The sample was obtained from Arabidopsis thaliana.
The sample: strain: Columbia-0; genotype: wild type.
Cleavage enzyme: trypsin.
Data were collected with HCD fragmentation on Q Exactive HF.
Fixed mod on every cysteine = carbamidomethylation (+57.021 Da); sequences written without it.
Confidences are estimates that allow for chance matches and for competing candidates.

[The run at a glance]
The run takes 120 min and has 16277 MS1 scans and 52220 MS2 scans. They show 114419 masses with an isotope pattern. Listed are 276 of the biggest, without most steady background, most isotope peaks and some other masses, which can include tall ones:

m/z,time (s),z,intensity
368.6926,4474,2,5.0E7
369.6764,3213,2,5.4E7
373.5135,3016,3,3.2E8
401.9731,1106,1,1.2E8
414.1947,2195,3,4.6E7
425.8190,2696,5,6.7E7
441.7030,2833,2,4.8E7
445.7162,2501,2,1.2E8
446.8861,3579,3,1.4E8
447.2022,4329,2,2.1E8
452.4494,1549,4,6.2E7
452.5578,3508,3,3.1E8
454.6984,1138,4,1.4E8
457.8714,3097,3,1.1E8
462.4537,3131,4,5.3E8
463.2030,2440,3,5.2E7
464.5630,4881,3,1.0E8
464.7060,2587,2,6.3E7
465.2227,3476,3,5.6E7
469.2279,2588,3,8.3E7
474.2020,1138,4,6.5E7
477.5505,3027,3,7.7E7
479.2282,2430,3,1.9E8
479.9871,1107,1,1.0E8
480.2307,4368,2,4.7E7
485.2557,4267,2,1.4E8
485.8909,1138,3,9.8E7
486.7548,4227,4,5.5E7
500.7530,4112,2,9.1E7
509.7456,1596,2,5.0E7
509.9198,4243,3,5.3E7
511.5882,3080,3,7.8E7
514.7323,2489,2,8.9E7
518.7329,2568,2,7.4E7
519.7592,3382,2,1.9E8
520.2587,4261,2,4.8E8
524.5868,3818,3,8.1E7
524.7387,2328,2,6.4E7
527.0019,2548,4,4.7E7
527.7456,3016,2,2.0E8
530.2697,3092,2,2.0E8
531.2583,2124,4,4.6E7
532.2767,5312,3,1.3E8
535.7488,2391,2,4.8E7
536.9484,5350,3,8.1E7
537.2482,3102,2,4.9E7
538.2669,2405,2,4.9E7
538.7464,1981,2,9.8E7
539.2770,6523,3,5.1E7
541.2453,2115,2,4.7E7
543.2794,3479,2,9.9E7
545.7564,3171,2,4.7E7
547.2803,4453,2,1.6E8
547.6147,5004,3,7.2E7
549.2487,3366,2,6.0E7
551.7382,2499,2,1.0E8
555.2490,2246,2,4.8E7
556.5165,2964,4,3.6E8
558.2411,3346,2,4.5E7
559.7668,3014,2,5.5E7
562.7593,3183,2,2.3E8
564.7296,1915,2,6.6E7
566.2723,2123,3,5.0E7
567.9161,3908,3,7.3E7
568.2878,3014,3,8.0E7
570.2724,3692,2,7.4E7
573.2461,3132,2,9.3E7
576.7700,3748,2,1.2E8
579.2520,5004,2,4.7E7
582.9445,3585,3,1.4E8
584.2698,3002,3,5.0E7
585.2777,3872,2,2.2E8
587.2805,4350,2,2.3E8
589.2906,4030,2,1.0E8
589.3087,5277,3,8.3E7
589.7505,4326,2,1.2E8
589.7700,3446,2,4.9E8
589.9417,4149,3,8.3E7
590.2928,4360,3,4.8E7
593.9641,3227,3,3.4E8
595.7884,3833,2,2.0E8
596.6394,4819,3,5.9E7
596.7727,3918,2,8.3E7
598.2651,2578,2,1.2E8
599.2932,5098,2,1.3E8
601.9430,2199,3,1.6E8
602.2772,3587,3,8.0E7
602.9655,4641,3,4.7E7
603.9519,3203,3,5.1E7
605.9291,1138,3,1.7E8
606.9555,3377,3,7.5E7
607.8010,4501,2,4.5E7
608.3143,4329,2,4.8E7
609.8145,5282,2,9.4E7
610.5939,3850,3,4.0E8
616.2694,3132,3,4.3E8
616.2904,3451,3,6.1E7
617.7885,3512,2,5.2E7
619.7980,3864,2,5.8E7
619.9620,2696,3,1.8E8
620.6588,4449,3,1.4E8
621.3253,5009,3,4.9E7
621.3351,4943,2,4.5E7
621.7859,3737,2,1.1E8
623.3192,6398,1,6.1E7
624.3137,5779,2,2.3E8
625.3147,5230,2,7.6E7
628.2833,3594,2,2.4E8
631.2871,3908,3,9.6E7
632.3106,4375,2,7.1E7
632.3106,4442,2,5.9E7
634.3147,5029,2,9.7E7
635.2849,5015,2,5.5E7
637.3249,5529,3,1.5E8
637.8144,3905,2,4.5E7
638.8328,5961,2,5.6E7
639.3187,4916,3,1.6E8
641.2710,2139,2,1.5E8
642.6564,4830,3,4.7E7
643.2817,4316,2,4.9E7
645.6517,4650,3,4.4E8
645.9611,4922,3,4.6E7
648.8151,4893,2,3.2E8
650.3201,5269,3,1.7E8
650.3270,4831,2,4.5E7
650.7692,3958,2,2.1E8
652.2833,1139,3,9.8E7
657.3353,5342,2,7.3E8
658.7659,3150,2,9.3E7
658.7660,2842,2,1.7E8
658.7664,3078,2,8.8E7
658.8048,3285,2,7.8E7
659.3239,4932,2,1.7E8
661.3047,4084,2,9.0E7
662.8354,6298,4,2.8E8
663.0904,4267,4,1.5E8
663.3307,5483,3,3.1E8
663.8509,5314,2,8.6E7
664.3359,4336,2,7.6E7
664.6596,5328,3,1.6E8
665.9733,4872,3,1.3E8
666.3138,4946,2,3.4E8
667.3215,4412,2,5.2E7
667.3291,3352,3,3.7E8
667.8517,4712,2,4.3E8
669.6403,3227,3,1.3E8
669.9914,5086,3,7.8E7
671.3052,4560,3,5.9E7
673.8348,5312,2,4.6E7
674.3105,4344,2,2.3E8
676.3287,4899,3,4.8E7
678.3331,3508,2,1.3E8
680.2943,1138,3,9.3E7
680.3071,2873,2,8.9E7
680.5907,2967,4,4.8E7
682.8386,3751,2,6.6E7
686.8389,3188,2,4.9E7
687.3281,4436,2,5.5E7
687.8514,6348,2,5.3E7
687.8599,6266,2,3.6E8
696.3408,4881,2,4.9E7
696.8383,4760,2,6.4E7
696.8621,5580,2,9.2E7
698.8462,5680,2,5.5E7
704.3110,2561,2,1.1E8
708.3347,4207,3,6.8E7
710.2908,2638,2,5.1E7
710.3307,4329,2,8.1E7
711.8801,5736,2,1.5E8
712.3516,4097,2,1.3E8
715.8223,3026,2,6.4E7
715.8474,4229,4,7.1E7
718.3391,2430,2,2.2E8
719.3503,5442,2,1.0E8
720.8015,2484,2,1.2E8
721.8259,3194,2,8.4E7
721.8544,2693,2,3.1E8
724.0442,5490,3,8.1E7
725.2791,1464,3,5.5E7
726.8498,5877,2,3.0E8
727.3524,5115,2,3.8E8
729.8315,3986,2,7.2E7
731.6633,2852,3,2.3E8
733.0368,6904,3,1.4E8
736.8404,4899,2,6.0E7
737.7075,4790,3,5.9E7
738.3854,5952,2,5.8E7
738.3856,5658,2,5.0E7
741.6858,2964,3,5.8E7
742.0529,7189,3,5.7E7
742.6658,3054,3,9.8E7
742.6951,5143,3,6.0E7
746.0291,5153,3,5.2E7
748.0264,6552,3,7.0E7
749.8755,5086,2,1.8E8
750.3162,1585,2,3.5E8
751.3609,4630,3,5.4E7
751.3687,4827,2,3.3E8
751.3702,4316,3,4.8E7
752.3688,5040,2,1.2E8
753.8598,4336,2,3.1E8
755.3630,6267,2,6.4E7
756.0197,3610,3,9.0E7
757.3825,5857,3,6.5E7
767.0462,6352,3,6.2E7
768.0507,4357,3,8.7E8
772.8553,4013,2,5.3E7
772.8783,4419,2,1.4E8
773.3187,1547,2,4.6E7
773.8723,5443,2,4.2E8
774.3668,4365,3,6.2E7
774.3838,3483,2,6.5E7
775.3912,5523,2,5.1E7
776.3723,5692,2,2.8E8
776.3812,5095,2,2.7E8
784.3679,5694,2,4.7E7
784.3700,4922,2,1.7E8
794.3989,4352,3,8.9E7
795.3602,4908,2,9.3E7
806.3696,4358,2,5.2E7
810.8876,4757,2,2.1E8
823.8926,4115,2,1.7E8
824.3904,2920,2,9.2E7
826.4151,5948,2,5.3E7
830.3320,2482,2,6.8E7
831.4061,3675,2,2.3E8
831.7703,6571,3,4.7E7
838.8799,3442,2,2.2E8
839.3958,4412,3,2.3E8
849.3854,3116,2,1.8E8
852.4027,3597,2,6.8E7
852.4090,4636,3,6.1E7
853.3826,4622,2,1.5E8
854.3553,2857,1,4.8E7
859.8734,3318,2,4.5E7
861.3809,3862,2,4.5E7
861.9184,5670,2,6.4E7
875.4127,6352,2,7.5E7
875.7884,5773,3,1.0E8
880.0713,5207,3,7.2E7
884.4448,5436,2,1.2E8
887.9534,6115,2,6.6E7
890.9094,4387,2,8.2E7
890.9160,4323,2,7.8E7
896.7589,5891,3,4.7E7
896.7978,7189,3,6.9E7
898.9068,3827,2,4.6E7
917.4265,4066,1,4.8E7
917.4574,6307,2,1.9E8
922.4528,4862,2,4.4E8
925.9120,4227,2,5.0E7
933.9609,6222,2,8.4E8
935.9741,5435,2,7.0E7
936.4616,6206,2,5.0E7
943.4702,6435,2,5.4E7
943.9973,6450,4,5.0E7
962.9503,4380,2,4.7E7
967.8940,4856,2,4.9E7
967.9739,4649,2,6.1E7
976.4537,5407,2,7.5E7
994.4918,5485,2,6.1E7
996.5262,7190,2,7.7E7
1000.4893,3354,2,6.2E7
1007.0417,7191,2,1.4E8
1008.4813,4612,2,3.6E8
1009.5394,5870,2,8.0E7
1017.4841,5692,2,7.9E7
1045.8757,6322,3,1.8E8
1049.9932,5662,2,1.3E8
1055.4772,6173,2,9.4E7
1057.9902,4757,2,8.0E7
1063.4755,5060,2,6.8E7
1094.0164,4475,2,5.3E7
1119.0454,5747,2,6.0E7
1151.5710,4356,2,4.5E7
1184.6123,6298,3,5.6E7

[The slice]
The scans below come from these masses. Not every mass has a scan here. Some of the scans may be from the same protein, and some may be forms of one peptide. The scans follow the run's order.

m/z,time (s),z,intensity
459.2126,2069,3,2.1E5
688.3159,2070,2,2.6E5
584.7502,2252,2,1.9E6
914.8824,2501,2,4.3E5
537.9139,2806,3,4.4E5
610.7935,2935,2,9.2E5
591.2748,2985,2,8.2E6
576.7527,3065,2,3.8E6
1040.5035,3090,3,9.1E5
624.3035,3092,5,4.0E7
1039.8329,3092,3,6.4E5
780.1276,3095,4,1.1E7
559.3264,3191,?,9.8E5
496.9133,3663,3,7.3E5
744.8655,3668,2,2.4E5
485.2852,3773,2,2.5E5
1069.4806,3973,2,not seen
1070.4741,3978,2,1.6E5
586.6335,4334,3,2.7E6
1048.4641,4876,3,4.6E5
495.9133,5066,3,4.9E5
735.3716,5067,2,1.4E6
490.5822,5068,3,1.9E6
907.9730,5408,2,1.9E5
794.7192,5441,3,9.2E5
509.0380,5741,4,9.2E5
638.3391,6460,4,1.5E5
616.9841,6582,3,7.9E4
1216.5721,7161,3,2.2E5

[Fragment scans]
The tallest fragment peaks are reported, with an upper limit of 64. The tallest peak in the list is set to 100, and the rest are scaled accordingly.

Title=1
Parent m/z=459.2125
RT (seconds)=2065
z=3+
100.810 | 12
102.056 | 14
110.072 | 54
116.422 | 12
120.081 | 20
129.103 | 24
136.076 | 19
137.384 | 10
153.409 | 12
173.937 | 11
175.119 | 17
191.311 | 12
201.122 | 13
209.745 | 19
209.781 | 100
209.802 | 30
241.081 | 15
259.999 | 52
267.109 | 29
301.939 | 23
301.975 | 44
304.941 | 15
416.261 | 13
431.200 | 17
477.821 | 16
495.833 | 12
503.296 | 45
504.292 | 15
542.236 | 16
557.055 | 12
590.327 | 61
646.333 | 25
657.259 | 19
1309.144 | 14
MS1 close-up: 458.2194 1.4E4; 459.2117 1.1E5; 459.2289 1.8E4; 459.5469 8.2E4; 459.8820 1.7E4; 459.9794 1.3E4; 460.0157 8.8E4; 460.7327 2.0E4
First choice: HEFQDESSIQR (prob. 99%)
Protein: Zinc finger CCCH domain-containing protein 64 (At5g56900, Q84WU9)
Ion assignments: y1 at 175.119, y3 at 416.261, y4 at 503.296, y5 at 590.327, b2 at 267.109, b4 at 542.236, b5 at 657.259, E immonium at 102.056, H immonium at 110.072, F immonium at 120.081

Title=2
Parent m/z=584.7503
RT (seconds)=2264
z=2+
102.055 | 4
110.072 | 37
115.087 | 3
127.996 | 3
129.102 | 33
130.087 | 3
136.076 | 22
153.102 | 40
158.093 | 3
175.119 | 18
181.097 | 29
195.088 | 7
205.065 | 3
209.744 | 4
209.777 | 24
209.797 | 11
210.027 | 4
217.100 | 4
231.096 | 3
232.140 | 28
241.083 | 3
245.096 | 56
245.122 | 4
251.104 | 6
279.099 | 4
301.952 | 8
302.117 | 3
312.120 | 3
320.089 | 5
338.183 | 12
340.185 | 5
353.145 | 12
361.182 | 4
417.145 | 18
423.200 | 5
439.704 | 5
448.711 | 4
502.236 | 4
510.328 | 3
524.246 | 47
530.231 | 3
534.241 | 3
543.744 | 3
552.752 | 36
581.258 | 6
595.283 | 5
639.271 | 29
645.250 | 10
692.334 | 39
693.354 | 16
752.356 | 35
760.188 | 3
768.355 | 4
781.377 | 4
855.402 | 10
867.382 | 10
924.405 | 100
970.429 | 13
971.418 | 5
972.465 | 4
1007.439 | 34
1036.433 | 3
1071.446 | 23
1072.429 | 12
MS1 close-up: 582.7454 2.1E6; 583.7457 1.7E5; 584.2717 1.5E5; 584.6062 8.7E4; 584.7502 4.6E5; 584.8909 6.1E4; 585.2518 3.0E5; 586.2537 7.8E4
First choice: PM[Oxidation]GDIDYEGR (prob. 90%)
Protein: DNA/RNA-binding protein Alba-like domain-containing protein (AN1_LOCUS6637, A0A654EPD5)
Ion assignments: y1 at 175.119, y2 at 232.140, y3 at 361.182, y4 at 524.246, y5 at 639.271, y6 at 752.356, y7 at 867.382, y8 at 924.405, y9 at 1071.446, b2 at 245.096, b3 at 302.117, b4 at 417.145, b5 at 530.231, b6 at 645.250, y1-NH3 at 158.093, y9-CH4SO at 1007.439, b2-CH4SO at 181.097, b4-CH4SO at 353.145, b6-CH4SO at 581.258, a2 at 217.100, a5 at 502.236, precursor-CH4SO²⁺ at 552.752, internal M[Oxidation]G at 205.065, internal DY-CO at 251.104, internal DY at 279.099, internal M[Oxidation]GD at 320.089, E immonium at 102.055, Y immonium at 136.076

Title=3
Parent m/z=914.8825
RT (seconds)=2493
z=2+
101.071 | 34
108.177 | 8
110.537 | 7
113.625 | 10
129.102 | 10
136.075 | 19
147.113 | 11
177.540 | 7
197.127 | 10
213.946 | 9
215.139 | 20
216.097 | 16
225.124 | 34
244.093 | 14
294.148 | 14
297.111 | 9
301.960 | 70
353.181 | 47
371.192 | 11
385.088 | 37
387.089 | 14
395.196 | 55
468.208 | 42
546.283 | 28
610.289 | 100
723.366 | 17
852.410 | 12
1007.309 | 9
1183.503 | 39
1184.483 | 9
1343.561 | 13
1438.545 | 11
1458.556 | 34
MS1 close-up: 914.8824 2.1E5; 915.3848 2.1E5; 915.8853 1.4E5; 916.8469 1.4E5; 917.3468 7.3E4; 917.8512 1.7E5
First choice: ELQDCSDEEISQTM[Oxidation]K (prob. 99%)
Protein: Fatty acyl-CoA reductase 1 (FAR1, Q39152)
Ion assignments: y1 at 147.113, y2 at 294.148, y3 at 395.196, y5 at 610.289, y6 at 723.366, y7 at 852.410, y10 at 1183.503, y11 at 1343.561, y12 at 1458.556, b3 at 371.192, y1-H2O at 129.102, b2-H2O at 225.124, b3-H2O at 353.181, b4-H2O at 468.208, a2 at 215.139, internal SQ at 216.097, internal QD at 244.093, Q immonium at 101.071

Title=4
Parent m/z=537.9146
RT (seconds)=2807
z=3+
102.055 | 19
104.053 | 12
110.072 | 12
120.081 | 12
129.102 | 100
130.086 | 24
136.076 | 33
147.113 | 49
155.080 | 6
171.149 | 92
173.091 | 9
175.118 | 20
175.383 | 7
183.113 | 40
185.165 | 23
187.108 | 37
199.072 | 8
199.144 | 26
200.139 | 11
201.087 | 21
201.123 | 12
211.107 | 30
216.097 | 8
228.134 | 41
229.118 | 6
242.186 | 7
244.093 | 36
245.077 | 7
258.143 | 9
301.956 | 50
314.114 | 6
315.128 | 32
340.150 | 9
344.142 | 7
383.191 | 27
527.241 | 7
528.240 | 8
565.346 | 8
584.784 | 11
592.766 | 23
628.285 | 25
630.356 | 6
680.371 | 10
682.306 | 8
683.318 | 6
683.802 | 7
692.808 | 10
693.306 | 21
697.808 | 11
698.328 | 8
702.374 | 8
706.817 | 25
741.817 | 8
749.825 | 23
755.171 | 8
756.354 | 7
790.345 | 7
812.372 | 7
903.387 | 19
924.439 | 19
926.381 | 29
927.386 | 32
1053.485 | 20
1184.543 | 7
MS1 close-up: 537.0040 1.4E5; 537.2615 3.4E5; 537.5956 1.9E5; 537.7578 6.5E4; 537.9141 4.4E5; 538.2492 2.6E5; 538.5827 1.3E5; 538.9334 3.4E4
First choice: LNEAMEEDDRYVK (prob. 99%)
Protein: ARM repeat superfamily protein (At1g61350, A0A654EK10)
Ion assignments: y1 at 147.113, y4 at 565.346, y5 at 680.371, y7 at 924.439, y8 at 1053.485, y8²⁺ at 527.241, y9²⁺ at 592.766, y10²⁺ at 628.285, y11²⁺ at 692.808, y12²⁺ at 749.825, b2 at 228.134, y1-H2O at 129.102, y1-NH3 at 130.086, y11-H2O²⁺ at 683.802, b2-NH3 at 211.107, b3-NH3 at 340.150, a2 at 200.139, internal NEA at 315.128, E immonium at 102.055, M immonium at 104.053, Y immonium at 136.076

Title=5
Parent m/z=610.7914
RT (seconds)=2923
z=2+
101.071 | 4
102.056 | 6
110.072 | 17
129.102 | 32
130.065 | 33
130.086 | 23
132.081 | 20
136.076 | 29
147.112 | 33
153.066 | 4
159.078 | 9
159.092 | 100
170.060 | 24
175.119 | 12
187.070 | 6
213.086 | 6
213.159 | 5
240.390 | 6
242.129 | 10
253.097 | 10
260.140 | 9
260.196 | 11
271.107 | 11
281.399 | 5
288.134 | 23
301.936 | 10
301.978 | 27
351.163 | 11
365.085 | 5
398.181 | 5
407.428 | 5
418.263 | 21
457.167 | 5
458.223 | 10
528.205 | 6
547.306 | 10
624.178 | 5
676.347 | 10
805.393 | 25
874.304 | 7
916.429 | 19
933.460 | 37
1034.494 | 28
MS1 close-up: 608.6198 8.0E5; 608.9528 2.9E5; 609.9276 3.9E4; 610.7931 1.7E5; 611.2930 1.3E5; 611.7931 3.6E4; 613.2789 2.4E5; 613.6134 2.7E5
First choice: WTQEEESALK (prob. 99%)
Protein: Telomere repeat-binding factor 1 (TRB1, Q8VWK4)
Ion assignments: y1 at 147.112, y2 at 260.196, y4 at 418.263, y5 at 547.306, y6 at 676.347, y7 at 805.393, y8 at 933.460, y9 at 1034.494, b2 at 288.134, y1-H2O at 129.102, y1-NH3 at 130.086, y8-NH3 at 916.429, y8-H2O²⁺ at 458.223, b3-H2O at 398.181, b4-NH3 at 528.205, a2 at 260.140, Q immonium at 101.071, E immonium at 102.056, W immonium at 159.092

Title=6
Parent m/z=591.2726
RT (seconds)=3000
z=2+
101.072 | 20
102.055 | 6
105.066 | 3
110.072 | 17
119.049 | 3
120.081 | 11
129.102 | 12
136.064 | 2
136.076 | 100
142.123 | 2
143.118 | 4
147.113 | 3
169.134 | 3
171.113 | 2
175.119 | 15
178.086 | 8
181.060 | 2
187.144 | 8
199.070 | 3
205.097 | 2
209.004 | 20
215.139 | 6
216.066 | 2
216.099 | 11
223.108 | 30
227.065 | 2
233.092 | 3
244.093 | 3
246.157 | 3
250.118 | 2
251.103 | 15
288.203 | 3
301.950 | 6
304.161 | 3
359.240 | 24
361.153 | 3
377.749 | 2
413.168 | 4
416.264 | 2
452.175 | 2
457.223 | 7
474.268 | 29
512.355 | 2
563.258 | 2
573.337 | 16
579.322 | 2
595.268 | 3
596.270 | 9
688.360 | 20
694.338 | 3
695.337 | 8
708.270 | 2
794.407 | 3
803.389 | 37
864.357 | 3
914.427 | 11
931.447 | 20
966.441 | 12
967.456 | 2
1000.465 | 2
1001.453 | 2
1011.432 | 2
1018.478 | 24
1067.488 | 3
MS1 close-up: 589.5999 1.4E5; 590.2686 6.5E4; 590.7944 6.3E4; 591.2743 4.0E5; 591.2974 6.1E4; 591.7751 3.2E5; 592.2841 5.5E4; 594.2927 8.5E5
First choice: YSQDDVDALR (prob. 90%)
Protein: Zinc finger CCCH domain-containing protein 64 (At5g56900, Q84WU9)
Ion assignments: y1 at 175.119, y2 at 288.203, y3 at 359.240, y4 at 474.268, y5 at 573.337, y6 at 688.360, y7 at 803.389, y8 at 931.447, y9 at 1018.478, b2 at 251.103, y8-NH3 at 914.427, y8-H2O²⁺ at 457.223, y9-H2O at 1000.465, y9-NH3 at 1001.453, b2-H2O at 233.092, b3-H2O at 361.153, a2 at 223.108, internal SQ at 216.099, internal QD at 244.093, Q immonium at 101.072, Y immonium at 136.076

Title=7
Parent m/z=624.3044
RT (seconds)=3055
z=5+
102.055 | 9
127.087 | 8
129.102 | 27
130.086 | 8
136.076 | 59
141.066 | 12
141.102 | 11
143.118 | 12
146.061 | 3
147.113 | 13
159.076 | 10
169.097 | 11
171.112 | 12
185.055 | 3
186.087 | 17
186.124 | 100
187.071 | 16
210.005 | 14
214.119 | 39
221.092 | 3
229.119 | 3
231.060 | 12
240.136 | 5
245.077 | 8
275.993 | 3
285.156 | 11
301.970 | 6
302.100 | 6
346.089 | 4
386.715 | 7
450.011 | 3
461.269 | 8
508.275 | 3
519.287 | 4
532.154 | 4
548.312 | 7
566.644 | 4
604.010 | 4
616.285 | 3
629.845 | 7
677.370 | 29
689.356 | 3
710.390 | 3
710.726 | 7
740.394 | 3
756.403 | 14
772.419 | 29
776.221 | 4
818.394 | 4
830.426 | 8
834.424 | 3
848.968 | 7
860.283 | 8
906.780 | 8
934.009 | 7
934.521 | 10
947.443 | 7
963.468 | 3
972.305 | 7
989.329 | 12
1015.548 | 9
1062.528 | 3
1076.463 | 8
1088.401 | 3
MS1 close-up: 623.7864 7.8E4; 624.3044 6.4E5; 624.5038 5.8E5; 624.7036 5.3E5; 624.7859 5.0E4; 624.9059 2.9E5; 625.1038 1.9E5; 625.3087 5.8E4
First choice: NVADDDDDEVYGLGKPQKEEKPVDAATAK (prob. 90%)
Protein: Proton pump-interactor 1 (PPI1, O23144)
Ion assignments: y1 at 147.113, y5 at 461.269, y8 at 772.419, y8²⁺ at 386.715, y14²⁺ at 756.403, y16²⁺ at 848.968, y17³⁺ at 604.010, y18²⁺ at 934.009, y19²⁺ at 1015.548, y19³⁺ at 677.370, y20³⁺ at 710.390, y25³⁺ at 906.780, b2 at 214.119, b3 at 285.156, b8 at 860.283, b9 at 989.329, b10 at 1088.401, y1-H2O at 129.102, y1-NH3 at 130.086, b9-NH3 at 972.305, a2 at 186.124, internal VA-CO at 143.118, internal AD-CO at 159.076, internal VA at 171.112, internal AD at 187.071, internal YG at 221.092, internal EV at 229.119, internal DD at 231.060, internal DE at 245.077, internal ADD at 302.100, internal DDD at 346.089, internal PQKEEK at 740.394, E immonium at 102.055, Y immonium at 136.076, y20³⁺+i at 710.726

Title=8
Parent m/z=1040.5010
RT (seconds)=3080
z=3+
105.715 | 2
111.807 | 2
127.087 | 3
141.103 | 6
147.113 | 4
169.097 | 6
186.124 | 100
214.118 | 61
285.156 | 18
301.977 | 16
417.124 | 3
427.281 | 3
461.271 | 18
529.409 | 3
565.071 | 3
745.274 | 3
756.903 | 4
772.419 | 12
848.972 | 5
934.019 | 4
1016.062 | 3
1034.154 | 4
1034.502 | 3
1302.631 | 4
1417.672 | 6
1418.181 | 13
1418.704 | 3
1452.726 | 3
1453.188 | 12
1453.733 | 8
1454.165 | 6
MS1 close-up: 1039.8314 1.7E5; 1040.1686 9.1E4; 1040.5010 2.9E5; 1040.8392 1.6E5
First choice: NVADDDDDEVYGLGKPQKEEKPVDAATAK via the M+2 peak (prob. 60%); or NVADDDDDEVYGLGKPQ[Deamidated]KEEKPVDAATAK via the M+1 peak (prob. 25%)
Protein: Proton pump-interactor 1 (PPI1, O23144)
Ion assignments, assuming the first: y1 at 147.113, y5 at 461.271, y8 at 772.419, y16²⁺ at 848.972, y18²⁺ at 934.019, b2 at 214.118, b3 at 285.156, a2 at 186.124, precursor-NH3³⁺ at 1034.154, internal ADDD at 417.124

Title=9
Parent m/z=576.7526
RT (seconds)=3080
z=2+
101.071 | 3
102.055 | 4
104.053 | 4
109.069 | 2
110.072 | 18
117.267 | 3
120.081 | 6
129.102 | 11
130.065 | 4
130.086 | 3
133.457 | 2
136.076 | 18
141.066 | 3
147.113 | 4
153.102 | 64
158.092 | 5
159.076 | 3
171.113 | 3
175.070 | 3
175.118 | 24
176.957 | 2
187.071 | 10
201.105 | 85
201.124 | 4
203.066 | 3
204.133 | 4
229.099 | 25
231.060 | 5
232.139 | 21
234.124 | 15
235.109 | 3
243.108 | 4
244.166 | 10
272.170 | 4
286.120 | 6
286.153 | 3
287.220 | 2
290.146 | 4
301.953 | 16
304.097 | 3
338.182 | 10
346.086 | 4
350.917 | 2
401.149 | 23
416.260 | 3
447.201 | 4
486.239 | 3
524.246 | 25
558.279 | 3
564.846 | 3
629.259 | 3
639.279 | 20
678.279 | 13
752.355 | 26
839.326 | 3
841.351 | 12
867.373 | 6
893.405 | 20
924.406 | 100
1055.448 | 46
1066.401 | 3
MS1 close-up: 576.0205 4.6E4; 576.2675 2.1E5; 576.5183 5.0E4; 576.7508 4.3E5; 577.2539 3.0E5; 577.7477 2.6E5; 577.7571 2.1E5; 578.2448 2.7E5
Compared with scan 2, this peptide measures about 16.00 Da lighter. Recurring here: that scan's y1, y2, y4, y5, y6, y7 and y8. Shifted by that mass: that scan's b2 to 229.099, b3 to 286.120, b4 to 401.149, b6 to 629.259, y9 to 1055.448.
First choice: PMGDIDYEGR (prob. 90%)
Protein: DNA/RNA-binding protein Alba-like domain-containing protein (AN1_LOCUS6637, A0A654EPD5)
Ion assignments: y1 at 175.118, y2 at 232.139, y4 at 524.246, y5 at 639.279, y6 at 752.355, y7 at 867.373, y8 at 924.406, y9 at 1055.448, b2 at 229.099, b3 at 286.120, b4 at 401.149, b6 at 629.259, y1-NH3 at 158.092, a2 at 201.105, internal EG-CO at 159.076, internal EG at 187.071, internal MGD at 304.097, E immonium at 102.055, M immonium at 104.053, Y immonium at 136.076

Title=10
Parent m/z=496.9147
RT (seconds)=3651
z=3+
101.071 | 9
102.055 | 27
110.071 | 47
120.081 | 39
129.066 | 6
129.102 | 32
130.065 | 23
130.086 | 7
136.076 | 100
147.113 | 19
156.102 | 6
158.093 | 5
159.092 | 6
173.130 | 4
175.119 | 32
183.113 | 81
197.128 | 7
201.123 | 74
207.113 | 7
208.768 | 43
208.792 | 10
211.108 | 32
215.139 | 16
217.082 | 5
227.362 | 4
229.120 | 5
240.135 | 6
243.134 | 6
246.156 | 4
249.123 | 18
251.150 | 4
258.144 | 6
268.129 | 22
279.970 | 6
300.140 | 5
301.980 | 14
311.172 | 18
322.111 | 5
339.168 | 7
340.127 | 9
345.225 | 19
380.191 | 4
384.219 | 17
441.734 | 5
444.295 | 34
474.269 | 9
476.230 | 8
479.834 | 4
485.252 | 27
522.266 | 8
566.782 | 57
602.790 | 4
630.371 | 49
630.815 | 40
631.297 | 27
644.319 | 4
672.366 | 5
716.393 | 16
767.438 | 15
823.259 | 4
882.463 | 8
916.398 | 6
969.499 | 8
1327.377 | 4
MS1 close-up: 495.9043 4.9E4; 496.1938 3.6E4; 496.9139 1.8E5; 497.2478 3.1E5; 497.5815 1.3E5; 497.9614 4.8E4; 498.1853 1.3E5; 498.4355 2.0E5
First choice: EVGAYSDHWVVAR (prob. 99%)
Protein: Valine--tRNA ligase, mitochondrial 1 (TWN2, P93736)
Ion assignments: y1 at 175.119, y2 at 246.156, y3 at 345.225, y4 at 444.295, y5 at 630.371, y6 at 767.438, y6²⁺ at 384.219, y7 at 882.463, y7²⁺ at 441.734, y8 at 969.499, y8²⁺ at 485.252, y9²⁺ at 566.782, y11²⁺ at 630.815, b2 at 229.120, y1-NH3 at 158.093, b2-H2O at 211.108, b3-H2O at 268.129, b4-H2O at 339.168, a1 at 102.055, a2 at 201.123, a3 at 258.144, internal GA-CO at 101.071, internal GA at 129.066, internal SDH at 340.127, H immonium at 110.071, Y immonium at 136.076, W immonium at 159.092

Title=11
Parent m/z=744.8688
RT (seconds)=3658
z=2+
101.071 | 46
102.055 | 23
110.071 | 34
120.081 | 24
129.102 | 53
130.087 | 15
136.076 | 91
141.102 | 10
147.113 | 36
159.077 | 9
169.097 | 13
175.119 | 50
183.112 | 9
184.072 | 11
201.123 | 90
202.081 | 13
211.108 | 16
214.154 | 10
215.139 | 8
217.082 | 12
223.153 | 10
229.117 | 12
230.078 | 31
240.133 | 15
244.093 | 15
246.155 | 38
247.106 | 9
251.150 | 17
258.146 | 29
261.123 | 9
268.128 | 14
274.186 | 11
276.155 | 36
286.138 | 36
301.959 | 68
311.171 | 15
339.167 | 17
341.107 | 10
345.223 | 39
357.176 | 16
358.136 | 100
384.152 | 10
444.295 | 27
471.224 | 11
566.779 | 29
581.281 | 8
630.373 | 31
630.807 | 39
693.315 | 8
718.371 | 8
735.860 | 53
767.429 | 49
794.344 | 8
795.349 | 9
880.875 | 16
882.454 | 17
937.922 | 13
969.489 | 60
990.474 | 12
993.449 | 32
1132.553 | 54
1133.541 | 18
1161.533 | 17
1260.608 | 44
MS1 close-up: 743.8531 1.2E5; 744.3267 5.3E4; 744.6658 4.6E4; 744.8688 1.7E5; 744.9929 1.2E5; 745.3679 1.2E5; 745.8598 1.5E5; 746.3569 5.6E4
The same neutral mass as scan 10, at another charge and at about the same time. The peaks in common include scan 10's y3, y4, y5, y6, y7, y8, y9²⁺ and y11²⁺.
First choice: EVGAYSDHWVVAR (prob. 99%)
Protein: Valine--tRNA ligase, mitochondrial 1 (TWN2, P93736)
Ion assignments: y1 at 175.119, y2 at 246.155, y3 at 345.223, y4 at 444.295, y5 at 630.373, y6 at 767.429, y7 at 882.454, y8 at 969.489, y9 at 1132.553, y9²⁺ at 566.779, y11 at 1260.608, y11²⁺ at 630.807, b2 at 229.117, b3 at 286.138, b4 at 357.176, b2-H2O at 211.108, b3-H2O at 268.128, b4-H2O at 339.167, a1 at 102.055, a2 at 201.123, a3 at 258.146, precursor-H2O²⁺ at 735.860, H immonium at 110.071, Y immonium at 136.076

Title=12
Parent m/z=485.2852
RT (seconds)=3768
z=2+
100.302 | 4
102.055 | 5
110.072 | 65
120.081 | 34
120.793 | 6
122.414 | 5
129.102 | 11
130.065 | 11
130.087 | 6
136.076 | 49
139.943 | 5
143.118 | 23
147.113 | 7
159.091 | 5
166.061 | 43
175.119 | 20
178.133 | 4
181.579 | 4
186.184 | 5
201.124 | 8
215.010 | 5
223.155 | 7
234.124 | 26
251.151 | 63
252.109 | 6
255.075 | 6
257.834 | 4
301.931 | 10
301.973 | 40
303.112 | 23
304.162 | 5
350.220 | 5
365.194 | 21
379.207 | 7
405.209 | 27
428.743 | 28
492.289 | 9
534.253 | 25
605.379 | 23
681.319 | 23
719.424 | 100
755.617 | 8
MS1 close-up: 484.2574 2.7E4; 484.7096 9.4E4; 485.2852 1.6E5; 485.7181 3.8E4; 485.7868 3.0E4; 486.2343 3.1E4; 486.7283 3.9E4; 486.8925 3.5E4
First choice: IHNLIFGR (prob. 99%)
Protein: Oxysterol-binding protein-related protein 3C (ORP3C, Q93Y40)
Ion assignments: y1 at 175.119, y3 at 379.207, y4 at 492.289, y5 at 605.379, y6 at 719.424, y7²⁺ at 428.743, b2 at 251.151, b3 at 365.194, a2 at 223.155, internal HN at 252.109, H immonium at 110.072, F immonium at 120.081

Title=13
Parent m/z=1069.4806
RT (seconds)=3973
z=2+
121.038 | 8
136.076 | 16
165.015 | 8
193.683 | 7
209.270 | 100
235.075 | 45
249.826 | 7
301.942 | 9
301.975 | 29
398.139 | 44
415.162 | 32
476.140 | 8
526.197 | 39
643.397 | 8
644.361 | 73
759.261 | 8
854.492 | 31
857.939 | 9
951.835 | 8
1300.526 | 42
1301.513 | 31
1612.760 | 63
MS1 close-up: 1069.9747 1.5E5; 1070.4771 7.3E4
First choice: M[Oxidation]SYQPCDAEGEPLPGTELK (prob. 90%)
Protein: Oxysterol-binding protein-related protein 3C (ORP3C, Q93Y40)
Ion assignments: y6 at 644.361, y8 at 854.492, y15 at 1612.760, b2 at 235.075, b3 at 398.139, b4 at 526.197, Y immonium at 136.076

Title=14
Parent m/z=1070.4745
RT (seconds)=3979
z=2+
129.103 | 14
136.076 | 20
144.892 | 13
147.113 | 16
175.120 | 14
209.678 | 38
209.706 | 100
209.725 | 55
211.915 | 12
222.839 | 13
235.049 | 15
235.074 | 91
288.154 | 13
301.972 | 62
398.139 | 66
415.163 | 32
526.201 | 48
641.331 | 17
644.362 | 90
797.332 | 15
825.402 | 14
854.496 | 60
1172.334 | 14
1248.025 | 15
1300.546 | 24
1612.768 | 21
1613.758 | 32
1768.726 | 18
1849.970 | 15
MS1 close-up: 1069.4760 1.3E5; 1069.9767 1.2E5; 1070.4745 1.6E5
First choice: M[Oxidation]SYQPCDAEGEPLPGTELK via the M+2 peak (prob. 90%)
Protein: Oxysterol-binding protein-related protein 3C (ORP3C, Q93Y40)
Ion assignments: y1 at 147.113, y6 at 644.362, y8 at 854.496, y15 at 1612.768, b2 at 235.074, b3 at 398.139, b4 at 526.201, y1-H2O at 129.103, Y immonium at 136.076, y15+i at 1613.758

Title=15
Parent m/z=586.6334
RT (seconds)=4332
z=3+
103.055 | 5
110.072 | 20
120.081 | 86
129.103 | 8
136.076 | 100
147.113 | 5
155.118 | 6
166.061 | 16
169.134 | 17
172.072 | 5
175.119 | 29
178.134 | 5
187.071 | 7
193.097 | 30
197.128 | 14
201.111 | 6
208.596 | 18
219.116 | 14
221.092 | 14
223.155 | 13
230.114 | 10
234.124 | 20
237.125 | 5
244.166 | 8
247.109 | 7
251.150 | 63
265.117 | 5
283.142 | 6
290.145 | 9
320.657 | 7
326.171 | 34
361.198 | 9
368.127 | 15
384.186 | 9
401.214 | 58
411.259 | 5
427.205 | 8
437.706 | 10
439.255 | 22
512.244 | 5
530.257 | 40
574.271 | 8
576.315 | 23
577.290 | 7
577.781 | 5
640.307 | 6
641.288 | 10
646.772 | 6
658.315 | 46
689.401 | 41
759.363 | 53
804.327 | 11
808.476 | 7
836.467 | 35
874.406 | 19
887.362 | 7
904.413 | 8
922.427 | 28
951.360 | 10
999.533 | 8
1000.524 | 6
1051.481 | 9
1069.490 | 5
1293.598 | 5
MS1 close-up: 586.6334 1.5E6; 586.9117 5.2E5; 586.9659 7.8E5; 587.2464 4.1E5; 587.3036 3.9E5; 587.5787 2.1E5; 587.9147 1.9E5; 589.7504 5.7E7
First choice: LHPVEIFYTQEPER (prob. 99%)
Protein: Probable pre-mRNA-splicing factor ATP-dependent RNA helicase DEAH2 (At3g62310, Q9LZQ9) (or a close relative)
Ion assignments: y1 at 175.119, y3 at 401.214, y3²⁺ at 201.111, y4 at 530.257, y5 at 658.315, y6 at 759.363, y7 at 922.427, y8 at 1069.490, b2 at 251.150, b5 at 576.315, b6 at 689.401, b7 at 836.467, b8 at 999.533, y3-NH3 at 384.186, y4-H2O at 512.244, y5-H2O at 640.307, y5-NH3 at 641.288, y5-H2O²⁺ at 320.657, y7-H2O at 904.413, y8-H2O at 1051.481, a2 at 223.155, a7 at 808.476, internal PV-CO at 169.134, internal PV at 197.128, internal TQ at 230.114, internal YT-CO at 237.125, internal YT-H2O at 247.109, internal YT at 265.117, internal PVE at 326.171, internal PVEI at 439.255, H immonium at 110.072, F immonium at 120.081, Y immonium at 136.076
Likely also present: GYM[Oxidation]VGNGLM[Oxidation]DDFHDR, charge 3, m/z 586.91; its peaks: b2 at 221.092, y2 at 290.145, b3 at 368.127, y3 at 427.205, y4 at 574.271, y6 at 804.327, y7 at 951.360

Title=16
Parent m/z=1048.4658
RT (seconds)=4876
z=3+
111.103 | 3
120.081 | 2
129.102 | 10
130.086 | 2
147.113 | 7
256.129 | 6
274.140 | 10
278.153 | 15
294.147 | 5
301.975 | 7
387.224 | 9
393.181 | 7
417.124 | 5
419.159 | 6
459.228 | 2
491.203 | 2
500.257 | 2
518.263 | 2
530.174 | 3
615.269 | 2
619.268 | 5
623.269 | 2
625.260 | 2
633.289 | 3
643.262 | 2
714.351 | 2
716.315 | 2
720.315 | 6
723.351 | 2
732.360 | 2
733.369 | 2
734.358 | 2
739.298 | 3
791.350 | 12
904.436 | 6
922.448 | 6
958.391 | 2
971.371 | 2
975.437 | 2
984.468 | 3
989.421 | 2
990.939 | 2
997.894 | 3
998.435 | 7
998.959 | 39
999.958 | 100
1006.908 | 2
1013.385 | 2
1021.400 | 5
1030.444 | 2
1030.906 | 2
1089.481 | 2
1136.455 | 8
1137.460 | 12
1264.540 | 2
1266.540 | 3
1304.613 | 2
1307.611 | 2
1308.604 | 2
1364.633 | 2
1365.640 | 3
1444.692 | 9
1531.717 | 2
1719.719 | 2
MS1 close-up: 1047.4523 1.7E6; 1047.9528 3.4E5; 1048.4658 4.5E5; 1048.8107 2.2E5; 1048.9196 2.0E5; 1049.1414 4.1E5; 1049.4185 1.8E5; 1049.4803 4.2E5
First choice: QQGHYFDVNCVTYSPDSQLLATGADDNK (prob. 90%)
Protein: Periodic tryptophan protein 2 (PWP2, Q8VYZ5)
Ion assignments: y1 at 147.113, y4 at 491.203, y6 at 619.268, y7 at 720.315, y8 at 791.350, y9 at 904.436, y14 at 1444.692, y15 at 1531.717, b8 at 975.437, b9 at 1089.481, b10²⁺ at 625.260, y1-H2O at 129.102, y1-NH3 at 130.086, y10-H2O²⁺ at 500.257, b8-NH3 at 958.391, b12-H2O²⁺ at 716.315, F immonium at 120.081

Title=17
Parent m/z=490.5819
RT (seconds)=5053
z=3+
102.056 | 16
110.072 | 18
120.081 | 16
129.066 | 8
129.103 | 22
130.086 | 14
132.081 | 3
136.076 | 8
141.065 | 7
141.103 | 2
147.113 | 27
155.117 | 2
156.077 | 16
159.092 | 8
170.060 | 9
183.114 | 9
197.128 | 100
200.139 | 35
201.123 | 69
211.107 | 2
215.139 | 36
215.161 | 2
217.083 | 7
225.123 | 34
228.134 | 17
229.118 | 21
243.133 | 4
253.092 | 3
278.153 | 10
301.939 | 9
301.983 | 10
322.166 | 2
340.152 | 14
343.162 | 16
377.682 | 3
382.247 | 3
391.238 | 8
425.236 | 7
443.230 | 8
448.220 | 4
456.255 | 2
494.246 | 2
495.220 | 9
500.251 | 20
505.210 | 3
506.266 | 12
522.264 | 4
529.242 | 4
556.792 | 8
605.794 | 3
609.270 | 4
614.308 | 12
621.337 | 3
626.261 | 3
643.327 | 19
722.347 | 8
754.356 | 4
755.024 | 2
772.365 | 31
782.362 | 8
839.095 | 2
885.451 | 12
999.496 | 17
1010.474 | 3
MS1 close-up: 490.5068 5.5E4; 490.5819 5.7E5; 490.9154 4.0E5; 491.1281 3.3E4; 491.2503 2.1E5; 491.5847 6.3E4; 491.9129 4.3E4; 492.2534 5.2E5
First choice: ELDINIEHDLMK (prob. 99%)
Protein: Fatty acyl-CoA reductase 1 (FAR1, Q39152)
Ion assignments: y1 at 147.113, y2 at 278.153, y3 at 391.238, y4 at 506.266, y5 at 643.327, y5²⁺ at 322.166, y6 at 772.365, y7 at 885.451, y7²⁺ at 443.230, y8 at 999.496, y8²⁺ at 500.251, y9²⁺ at 556.792, y10²⁺ at 614.308, b2 at 243.133, y1-H2O at 129.103, y1-NH3 at 130.086, y6-H2O at 754.356, y6-H2O²⁺ at 377.682, y10-NH3²⁺ at 605.794, b2-H2O at 225.123, b3-H2O at 340.152, a1 at 102.056, a2 at 215.139, internal IN-CO at 200.139, internal LD-CO at 201.123, internal IN at 228.134, internal LD at 229.118, internal HD at 253.092, internal DIN at 343.162, internal IEHD at 495.220, H immonium at 110.072

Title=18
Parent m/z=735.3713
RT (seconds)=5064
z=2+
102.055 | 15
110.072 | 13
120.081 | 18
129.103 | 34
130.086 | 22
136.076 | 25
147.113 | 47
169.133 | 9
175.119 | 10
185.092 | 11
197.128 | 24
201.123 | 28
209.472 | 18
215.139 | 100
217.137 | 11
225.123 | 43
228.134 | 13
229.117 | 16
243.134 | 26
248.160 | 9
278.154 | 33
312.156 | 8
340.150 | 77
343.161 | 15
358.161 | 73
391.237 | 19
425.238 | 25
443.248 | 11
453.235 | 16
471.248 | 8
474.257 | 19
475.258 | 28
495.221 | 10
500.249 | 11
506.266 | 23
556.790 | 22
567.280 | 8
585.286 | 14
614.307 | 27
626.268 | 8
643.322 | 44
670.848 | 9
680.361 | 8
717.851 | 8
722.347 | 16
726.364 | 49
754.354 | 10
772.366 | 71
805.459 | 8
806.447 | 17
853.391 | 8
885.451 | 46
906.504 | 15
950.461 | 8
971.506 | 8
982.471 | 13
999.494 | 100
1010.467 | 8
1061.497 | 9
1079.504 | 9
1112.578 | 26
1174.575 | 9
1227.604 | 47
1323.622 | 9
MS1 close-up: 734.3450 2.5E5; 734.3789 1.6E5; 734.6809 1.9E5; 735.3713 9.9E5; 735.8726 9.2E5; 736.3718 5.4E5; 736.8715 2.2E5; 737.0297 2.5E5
The same neutral mass as scan 17, at another charge and at about the same time. The peaks in common include scan 17's y4, y5, y6, y7, y8, y8²⁺, y9²⁺ and y10²⁺.
First choice: ELDINIEHDLMK (prob. 99%)
Protein: Fatty acyl-CoA reductase 1 (FAR1, Q39152)
Ion assignments: y1 at 147.113, y2 at 278.154, y3 at 391.237, y4 at 506.266, y5 at 643.322, y6 at 772.366, y7 at 885.451, y8 at 999.494, y8²⁺ at 500.249, y9 at 1112.578, y9²⁺ at 556.790, y10 at 1227.604, y10²⁺ at 614.307, y11²⁺ at 670.848, b2 at 243.134, b3 at 358.161, b4 at 471.248, b5 at 585.286, b9 at 1079.504, b11 at 1323.622, y1-H2O at 129.103, y1-NH3 at 130.086, y6-H2O at 754.354, y8-NH3 at 982.471, b2-H2O at 225.123, b3-H2O at 340.150, b4-H2O at 453.235, b5-H2O at 567.280, b6-H2O at 680.361, b9-H2O at 1061.497, b10-H2O at 1174.575, a1 at 102.055, a2 at 215.139, a4 at 443.248, precursor-H2O²⁺ at 726.364, internal LD-CO at 201.123, internal IN at 228.134, internal LD at 229.117, internal DIN at 343.161, internal IEHD at 495.221, H immonium at 110.072

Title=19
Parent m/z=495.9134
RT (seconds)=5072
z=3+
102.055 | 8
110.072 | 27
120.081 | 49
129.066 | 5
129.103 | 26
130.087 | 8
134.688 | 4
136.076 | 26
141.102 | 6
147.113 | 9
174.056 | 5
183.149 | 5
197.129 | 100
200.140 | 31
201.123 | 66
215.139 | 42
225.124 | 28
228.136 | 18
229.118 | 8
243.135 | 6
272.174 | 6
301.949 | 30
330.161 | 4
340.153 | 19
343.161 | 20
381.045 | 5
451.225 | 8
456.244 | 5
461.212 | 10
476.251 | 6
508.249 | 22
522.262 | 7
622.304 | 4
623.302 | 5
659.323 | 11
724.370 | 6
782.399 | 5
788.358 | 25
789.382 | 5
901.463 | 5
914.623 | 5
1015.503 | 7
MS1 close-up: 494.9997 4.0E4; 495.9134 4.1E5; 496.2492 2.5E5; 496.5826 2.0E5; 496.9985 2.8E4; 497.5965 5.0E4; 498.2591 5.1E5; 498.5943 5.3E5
Against scan 18, this peptide measures about 15.99 Da heavier. Shared peaks include that scan's b2 and y1. Moved by the same mass: that scan's y4 to 522.262, y5 to 659.323, y6 to 788.358, y7 to 901.463, y8 to 1015.503.
First choice: ELDINIEHDLM[Oxidation]K (prob. 99%)
Protein: Fatty acyl-CoA reductase 1 (FAR1, Q39152)
Ion assignments: y1 at 147.113, y4 at 522.262, y5 at 659.323, y5²⁺ at 330.161, y6 at 788.358, y7 at 901.463, y7²⁺ at 451.225, y8 at 1015.503, y8²⁺ at 508.249, y10²⁺ at 622.304, b2 at 243.135, y1-H2O at 129.103, y1-NH3 at 130.087, y8-CH4SO²⁺ at 476.251, b2-H2O at 225.124, b3-H2O at 340.153, a1 at 102.055, a2 at 215.139, internal DIN at 343.161, internal LDIN at 456.244, H immonium at 110.072

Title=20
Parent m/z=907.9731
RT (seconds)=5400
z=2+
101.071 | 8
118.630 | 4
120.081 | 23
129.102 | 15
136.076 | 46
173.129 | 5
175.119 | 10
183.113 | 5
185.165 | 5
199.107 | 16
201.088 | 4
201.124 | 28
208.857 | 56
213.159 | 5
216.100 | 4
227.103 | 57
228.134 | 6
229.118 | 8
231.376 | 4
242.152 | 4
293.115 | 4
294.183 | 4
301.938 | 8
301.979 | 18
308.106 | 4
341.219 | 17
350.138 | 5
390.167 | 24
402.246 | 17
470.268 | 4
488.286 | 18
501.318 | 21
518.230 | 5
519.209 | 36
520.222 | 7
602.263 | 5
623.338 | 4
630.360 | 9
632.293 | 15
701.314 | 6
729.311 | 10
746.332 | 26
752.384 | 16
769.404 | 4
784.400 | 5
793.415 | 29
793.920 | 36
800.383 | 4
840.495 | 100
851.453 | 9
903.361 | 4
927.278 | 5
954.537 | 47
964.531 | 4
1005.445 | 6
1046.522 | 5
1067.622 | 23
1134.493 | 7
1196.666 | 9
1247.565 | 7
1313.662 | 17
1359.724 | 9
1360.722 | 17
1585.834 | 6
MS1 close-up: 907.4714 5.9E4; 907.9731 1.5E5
First choice: EVPEYELNPLEVQVR via the M+1 peak (prob. 99%)
Protein: Integrin-linked protein kinase 1 (ILK1, F4IS56)
Ion assignments: y1 at 175.119, y3 at 402.246, y4 at 501.318, y5 at 630.360, y7 at 840.495, y8 at 954.537, y9 at 1067.622, y10 at 1196.666, y11 at 1359.724, y13 at 1585.834, y13²⁺ at 793.415, b2 at 229.118, b6-H2O at 729.311, a2 at 201.124, internal PEY at 390.167, internal PEYE at 519.209, internal PEYEL at 632.293, internal PEYELN at 746.332, Q immonium at 101.071, Y immonium at 136.076, y13²⁺+i at 793.920, y11+i at 1360.722

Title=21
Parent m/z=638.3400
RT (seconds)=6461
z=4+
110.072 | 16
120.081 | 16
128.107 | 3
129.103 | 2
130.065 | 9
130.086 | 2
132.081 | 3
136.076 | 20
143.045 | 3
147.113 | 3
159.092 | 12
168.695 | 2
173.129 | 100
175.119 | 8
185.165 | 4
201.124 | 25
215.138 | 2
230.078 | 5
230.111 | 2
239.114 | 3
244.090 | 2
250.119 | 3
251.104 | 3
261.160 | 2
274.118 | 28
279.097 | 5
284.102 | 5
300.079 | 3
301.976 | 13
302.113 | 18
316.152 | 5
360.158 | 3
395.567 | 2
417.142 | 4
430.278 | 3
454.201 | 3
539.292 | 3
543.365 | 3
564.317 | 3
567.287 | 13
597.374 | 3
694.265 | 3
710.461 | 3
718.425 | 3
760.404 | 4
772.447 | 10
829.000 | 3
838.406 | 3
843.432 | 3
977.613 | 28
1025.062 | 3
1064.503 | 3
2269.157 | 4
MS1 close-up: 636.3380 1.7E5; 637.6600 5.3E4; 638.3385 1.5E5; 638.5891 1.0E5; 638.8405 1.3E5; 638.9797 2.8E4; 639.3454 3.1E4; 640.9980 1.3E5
First choice: SIDWDNYITNTHIPGLITHVLK (prob. 90%)
Protein: Fatty acyl-CoA reductase 1 (FAR1, Q39152)
Ion assignments: y1 at 147.113, y5 at 597.374, y6 at 710.461, y9 at 977.613, y14²⁺ at 772.447, y15²⁺ at 829.000, y18²⁺ at 1025.062, b2 at 201.124, b3 at 316.152, y1-H2O at 129.103, y1-NH3 at 130.086, a2 at 173.129, internal IT at 215.138, internal DN at 230.078, internal TH at 239.114, internal DW-CO at 274.118, internal DW at 302.113, internal DWD at 417.142, H immonium at 110.072, Y immonium at 136.076, W immonium at 159.092

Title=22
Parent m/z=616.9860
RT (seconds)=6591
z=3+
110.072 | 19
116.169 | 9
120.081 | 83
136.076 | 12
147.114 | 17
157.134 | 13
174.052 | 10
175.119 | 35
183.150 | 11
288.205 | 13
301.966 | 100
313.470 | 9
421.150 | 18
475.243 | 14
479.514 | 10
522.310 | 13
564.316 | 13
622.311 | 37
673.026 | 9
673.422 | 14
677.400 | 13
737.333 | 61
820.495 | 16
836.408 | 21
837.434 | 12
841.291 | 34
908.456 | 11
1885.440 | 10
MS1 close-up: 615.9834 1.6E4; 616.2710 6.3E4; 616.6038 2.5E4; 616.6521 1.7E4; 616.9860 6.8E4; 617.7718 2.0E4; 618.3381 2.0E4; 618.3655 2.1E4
First choice: none found

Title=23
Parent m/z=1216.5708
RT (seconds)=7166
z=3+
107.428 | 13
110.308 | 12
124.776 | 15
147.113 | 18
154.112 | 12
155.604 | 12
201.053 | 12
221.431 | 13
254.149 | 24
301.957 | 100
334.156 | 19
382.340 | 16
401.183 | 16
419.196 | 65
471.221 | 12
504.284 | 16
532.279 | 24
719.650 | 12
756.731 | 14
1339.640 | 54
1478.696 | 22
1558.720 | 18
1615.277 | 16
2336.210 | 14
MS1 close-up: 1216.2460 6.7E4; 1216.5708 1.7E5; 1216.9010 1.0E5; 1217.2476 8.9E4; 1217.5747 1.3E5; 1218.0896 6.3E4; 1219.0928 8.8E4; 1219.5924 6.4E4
First choice: ASIM[Oxidation]ICDYPSAIENWSN[Deamidated]EKVESEMDTVLATVK (prob. 25%); or ASIM[Oxidation]ICDYPSAIEN[Deamidated]WSNEKVESEMDTVLATVK (prob. 25%)
Protein: Valine--tRNA ligase, mitochondrial 1 (TWN2, P93736), if the peptide is right
Ion assignments, assuming the first: y1 at 147.113, y24²⁺ at 1339.640, y26²⁺ at 1478.696, y27²⁺ at 1558.720, y28²⁺ at 1615.277, b4 at 419.196, b5 at 532.279, b3-H2O at 254.149, b4-H2O at 401.183, a5 at 504.284

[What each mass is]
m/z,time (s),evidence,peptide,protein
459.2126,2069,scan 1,HEFQDESSIQR,At5g56900
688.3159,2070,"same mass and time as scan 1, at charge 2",HEFQDESSIQR,At5g56900
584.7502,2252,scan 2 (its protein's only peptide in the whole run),PM[Oxidation]GDIDYEGR,DNA/RNA-binding protein Alba-like domain-containing protein (A0A654EPD5) (rests on one peptide)
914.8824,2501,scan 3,ELQDCSDEEISQTM[Oxidation]K,FAR1
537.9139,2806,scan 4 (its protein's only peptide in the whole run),LNEAMEEDDRYVK,ARM repeat superfamily protein (A0A654EK10) (rests on one peptide)
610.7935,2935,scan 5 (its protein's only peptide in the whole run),WTQEEESALK,TRB1 (rests on one peptide)
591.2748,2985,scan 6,YSQDDVDALR,At5g56900
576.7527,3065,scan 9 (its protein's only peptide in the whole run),PMGDIDYEGR,DNA/RNA-binding protein Alba-like domain-containing protein (A0A654EPD5) (rests on one peptide)
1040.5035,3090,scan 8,NVADDDDDEVYGLGKPQKEEKPVDAATAK via the M+2 peak (uncertain),PPI1
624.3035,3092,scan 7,NVADDDDDEVYGLGKPQKEEKPVDAATAK,PPI1
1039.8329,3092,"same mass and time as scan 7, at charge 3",NVADDDDDEVYGLGKPQKEEKPVDAATAK,PPI1
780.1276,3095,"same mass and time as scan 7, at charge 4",NVADDDDDEVYGLGKPQKEEKPVDAATAK,PPI1
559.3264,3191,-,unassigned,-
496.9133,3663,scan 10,EVGAYSDHWVVAR,TWN2
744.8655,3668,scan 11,EVGAYSDHWVVAR,TWN2
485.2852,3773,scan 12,IHNLIFGR,ORP3C
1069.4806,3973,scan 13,M[Oxidation]SYQPCDAEGEPLPGTELK,ORP3C
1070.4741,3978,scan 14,M[Oxidation]SYQPCDAEGEPLPGTELK via the M+2 peak,ORP3C
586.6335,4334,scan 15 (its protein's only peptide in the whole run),LHPVEIFYTQEPER,At3g62310 (or a close relative) (rests on one peptide)
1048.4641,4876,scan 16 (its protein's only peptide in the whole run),QQGHYFDVNCVTYSPDSQLLATGADDNK,PWP2 (rests on one peptide)
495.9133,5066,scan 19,ELDINIEHDLM[Oxidation]K,FAR1
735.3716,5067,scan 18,ELDINIEHDLMK,FAR1
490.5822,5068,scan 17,ELDINIEHDLMK,FAR1
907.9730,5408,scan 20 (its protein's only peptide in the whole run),EVPEYELNPLEVQVR via the M+1 peak,ILK1 (rests on one peptide)
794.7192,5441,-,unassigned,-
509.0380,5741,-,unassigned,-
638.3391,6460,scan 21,SIDWDNYITNTHIPGLITHVLK,FAR1
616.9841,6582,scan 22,unassigned,-
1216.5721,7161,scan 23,ASIM[Oxidation]ICDYPSAIENWSN[Deamidated]EKVESEMDTVLATVK (only a guess),"TWN2, if the peptide is right"

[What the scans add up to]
- Scans 1 and 6: 2 peptides of Zinc finger CCCH domain-containing protein 64 (At5g56900, Q84WU9). These scans cover residues 135-144 and 360-370 of its 596 residues.
- Scans 3, 17, 18, 19 and 21: 3 peptides of Fatty acyl-CoA reductase 1 (FAR1, Q39152). These scans cover residues 189-200, 205-219 and 469-490 of its 491 residues.
- Scans 12, 13 and 14: 2 peptides of Oxysterol-binding protein-related protein 3C (ORP3C, Q93Y40). These scans cover residues 229-236 and 296-314 of its 457 residues.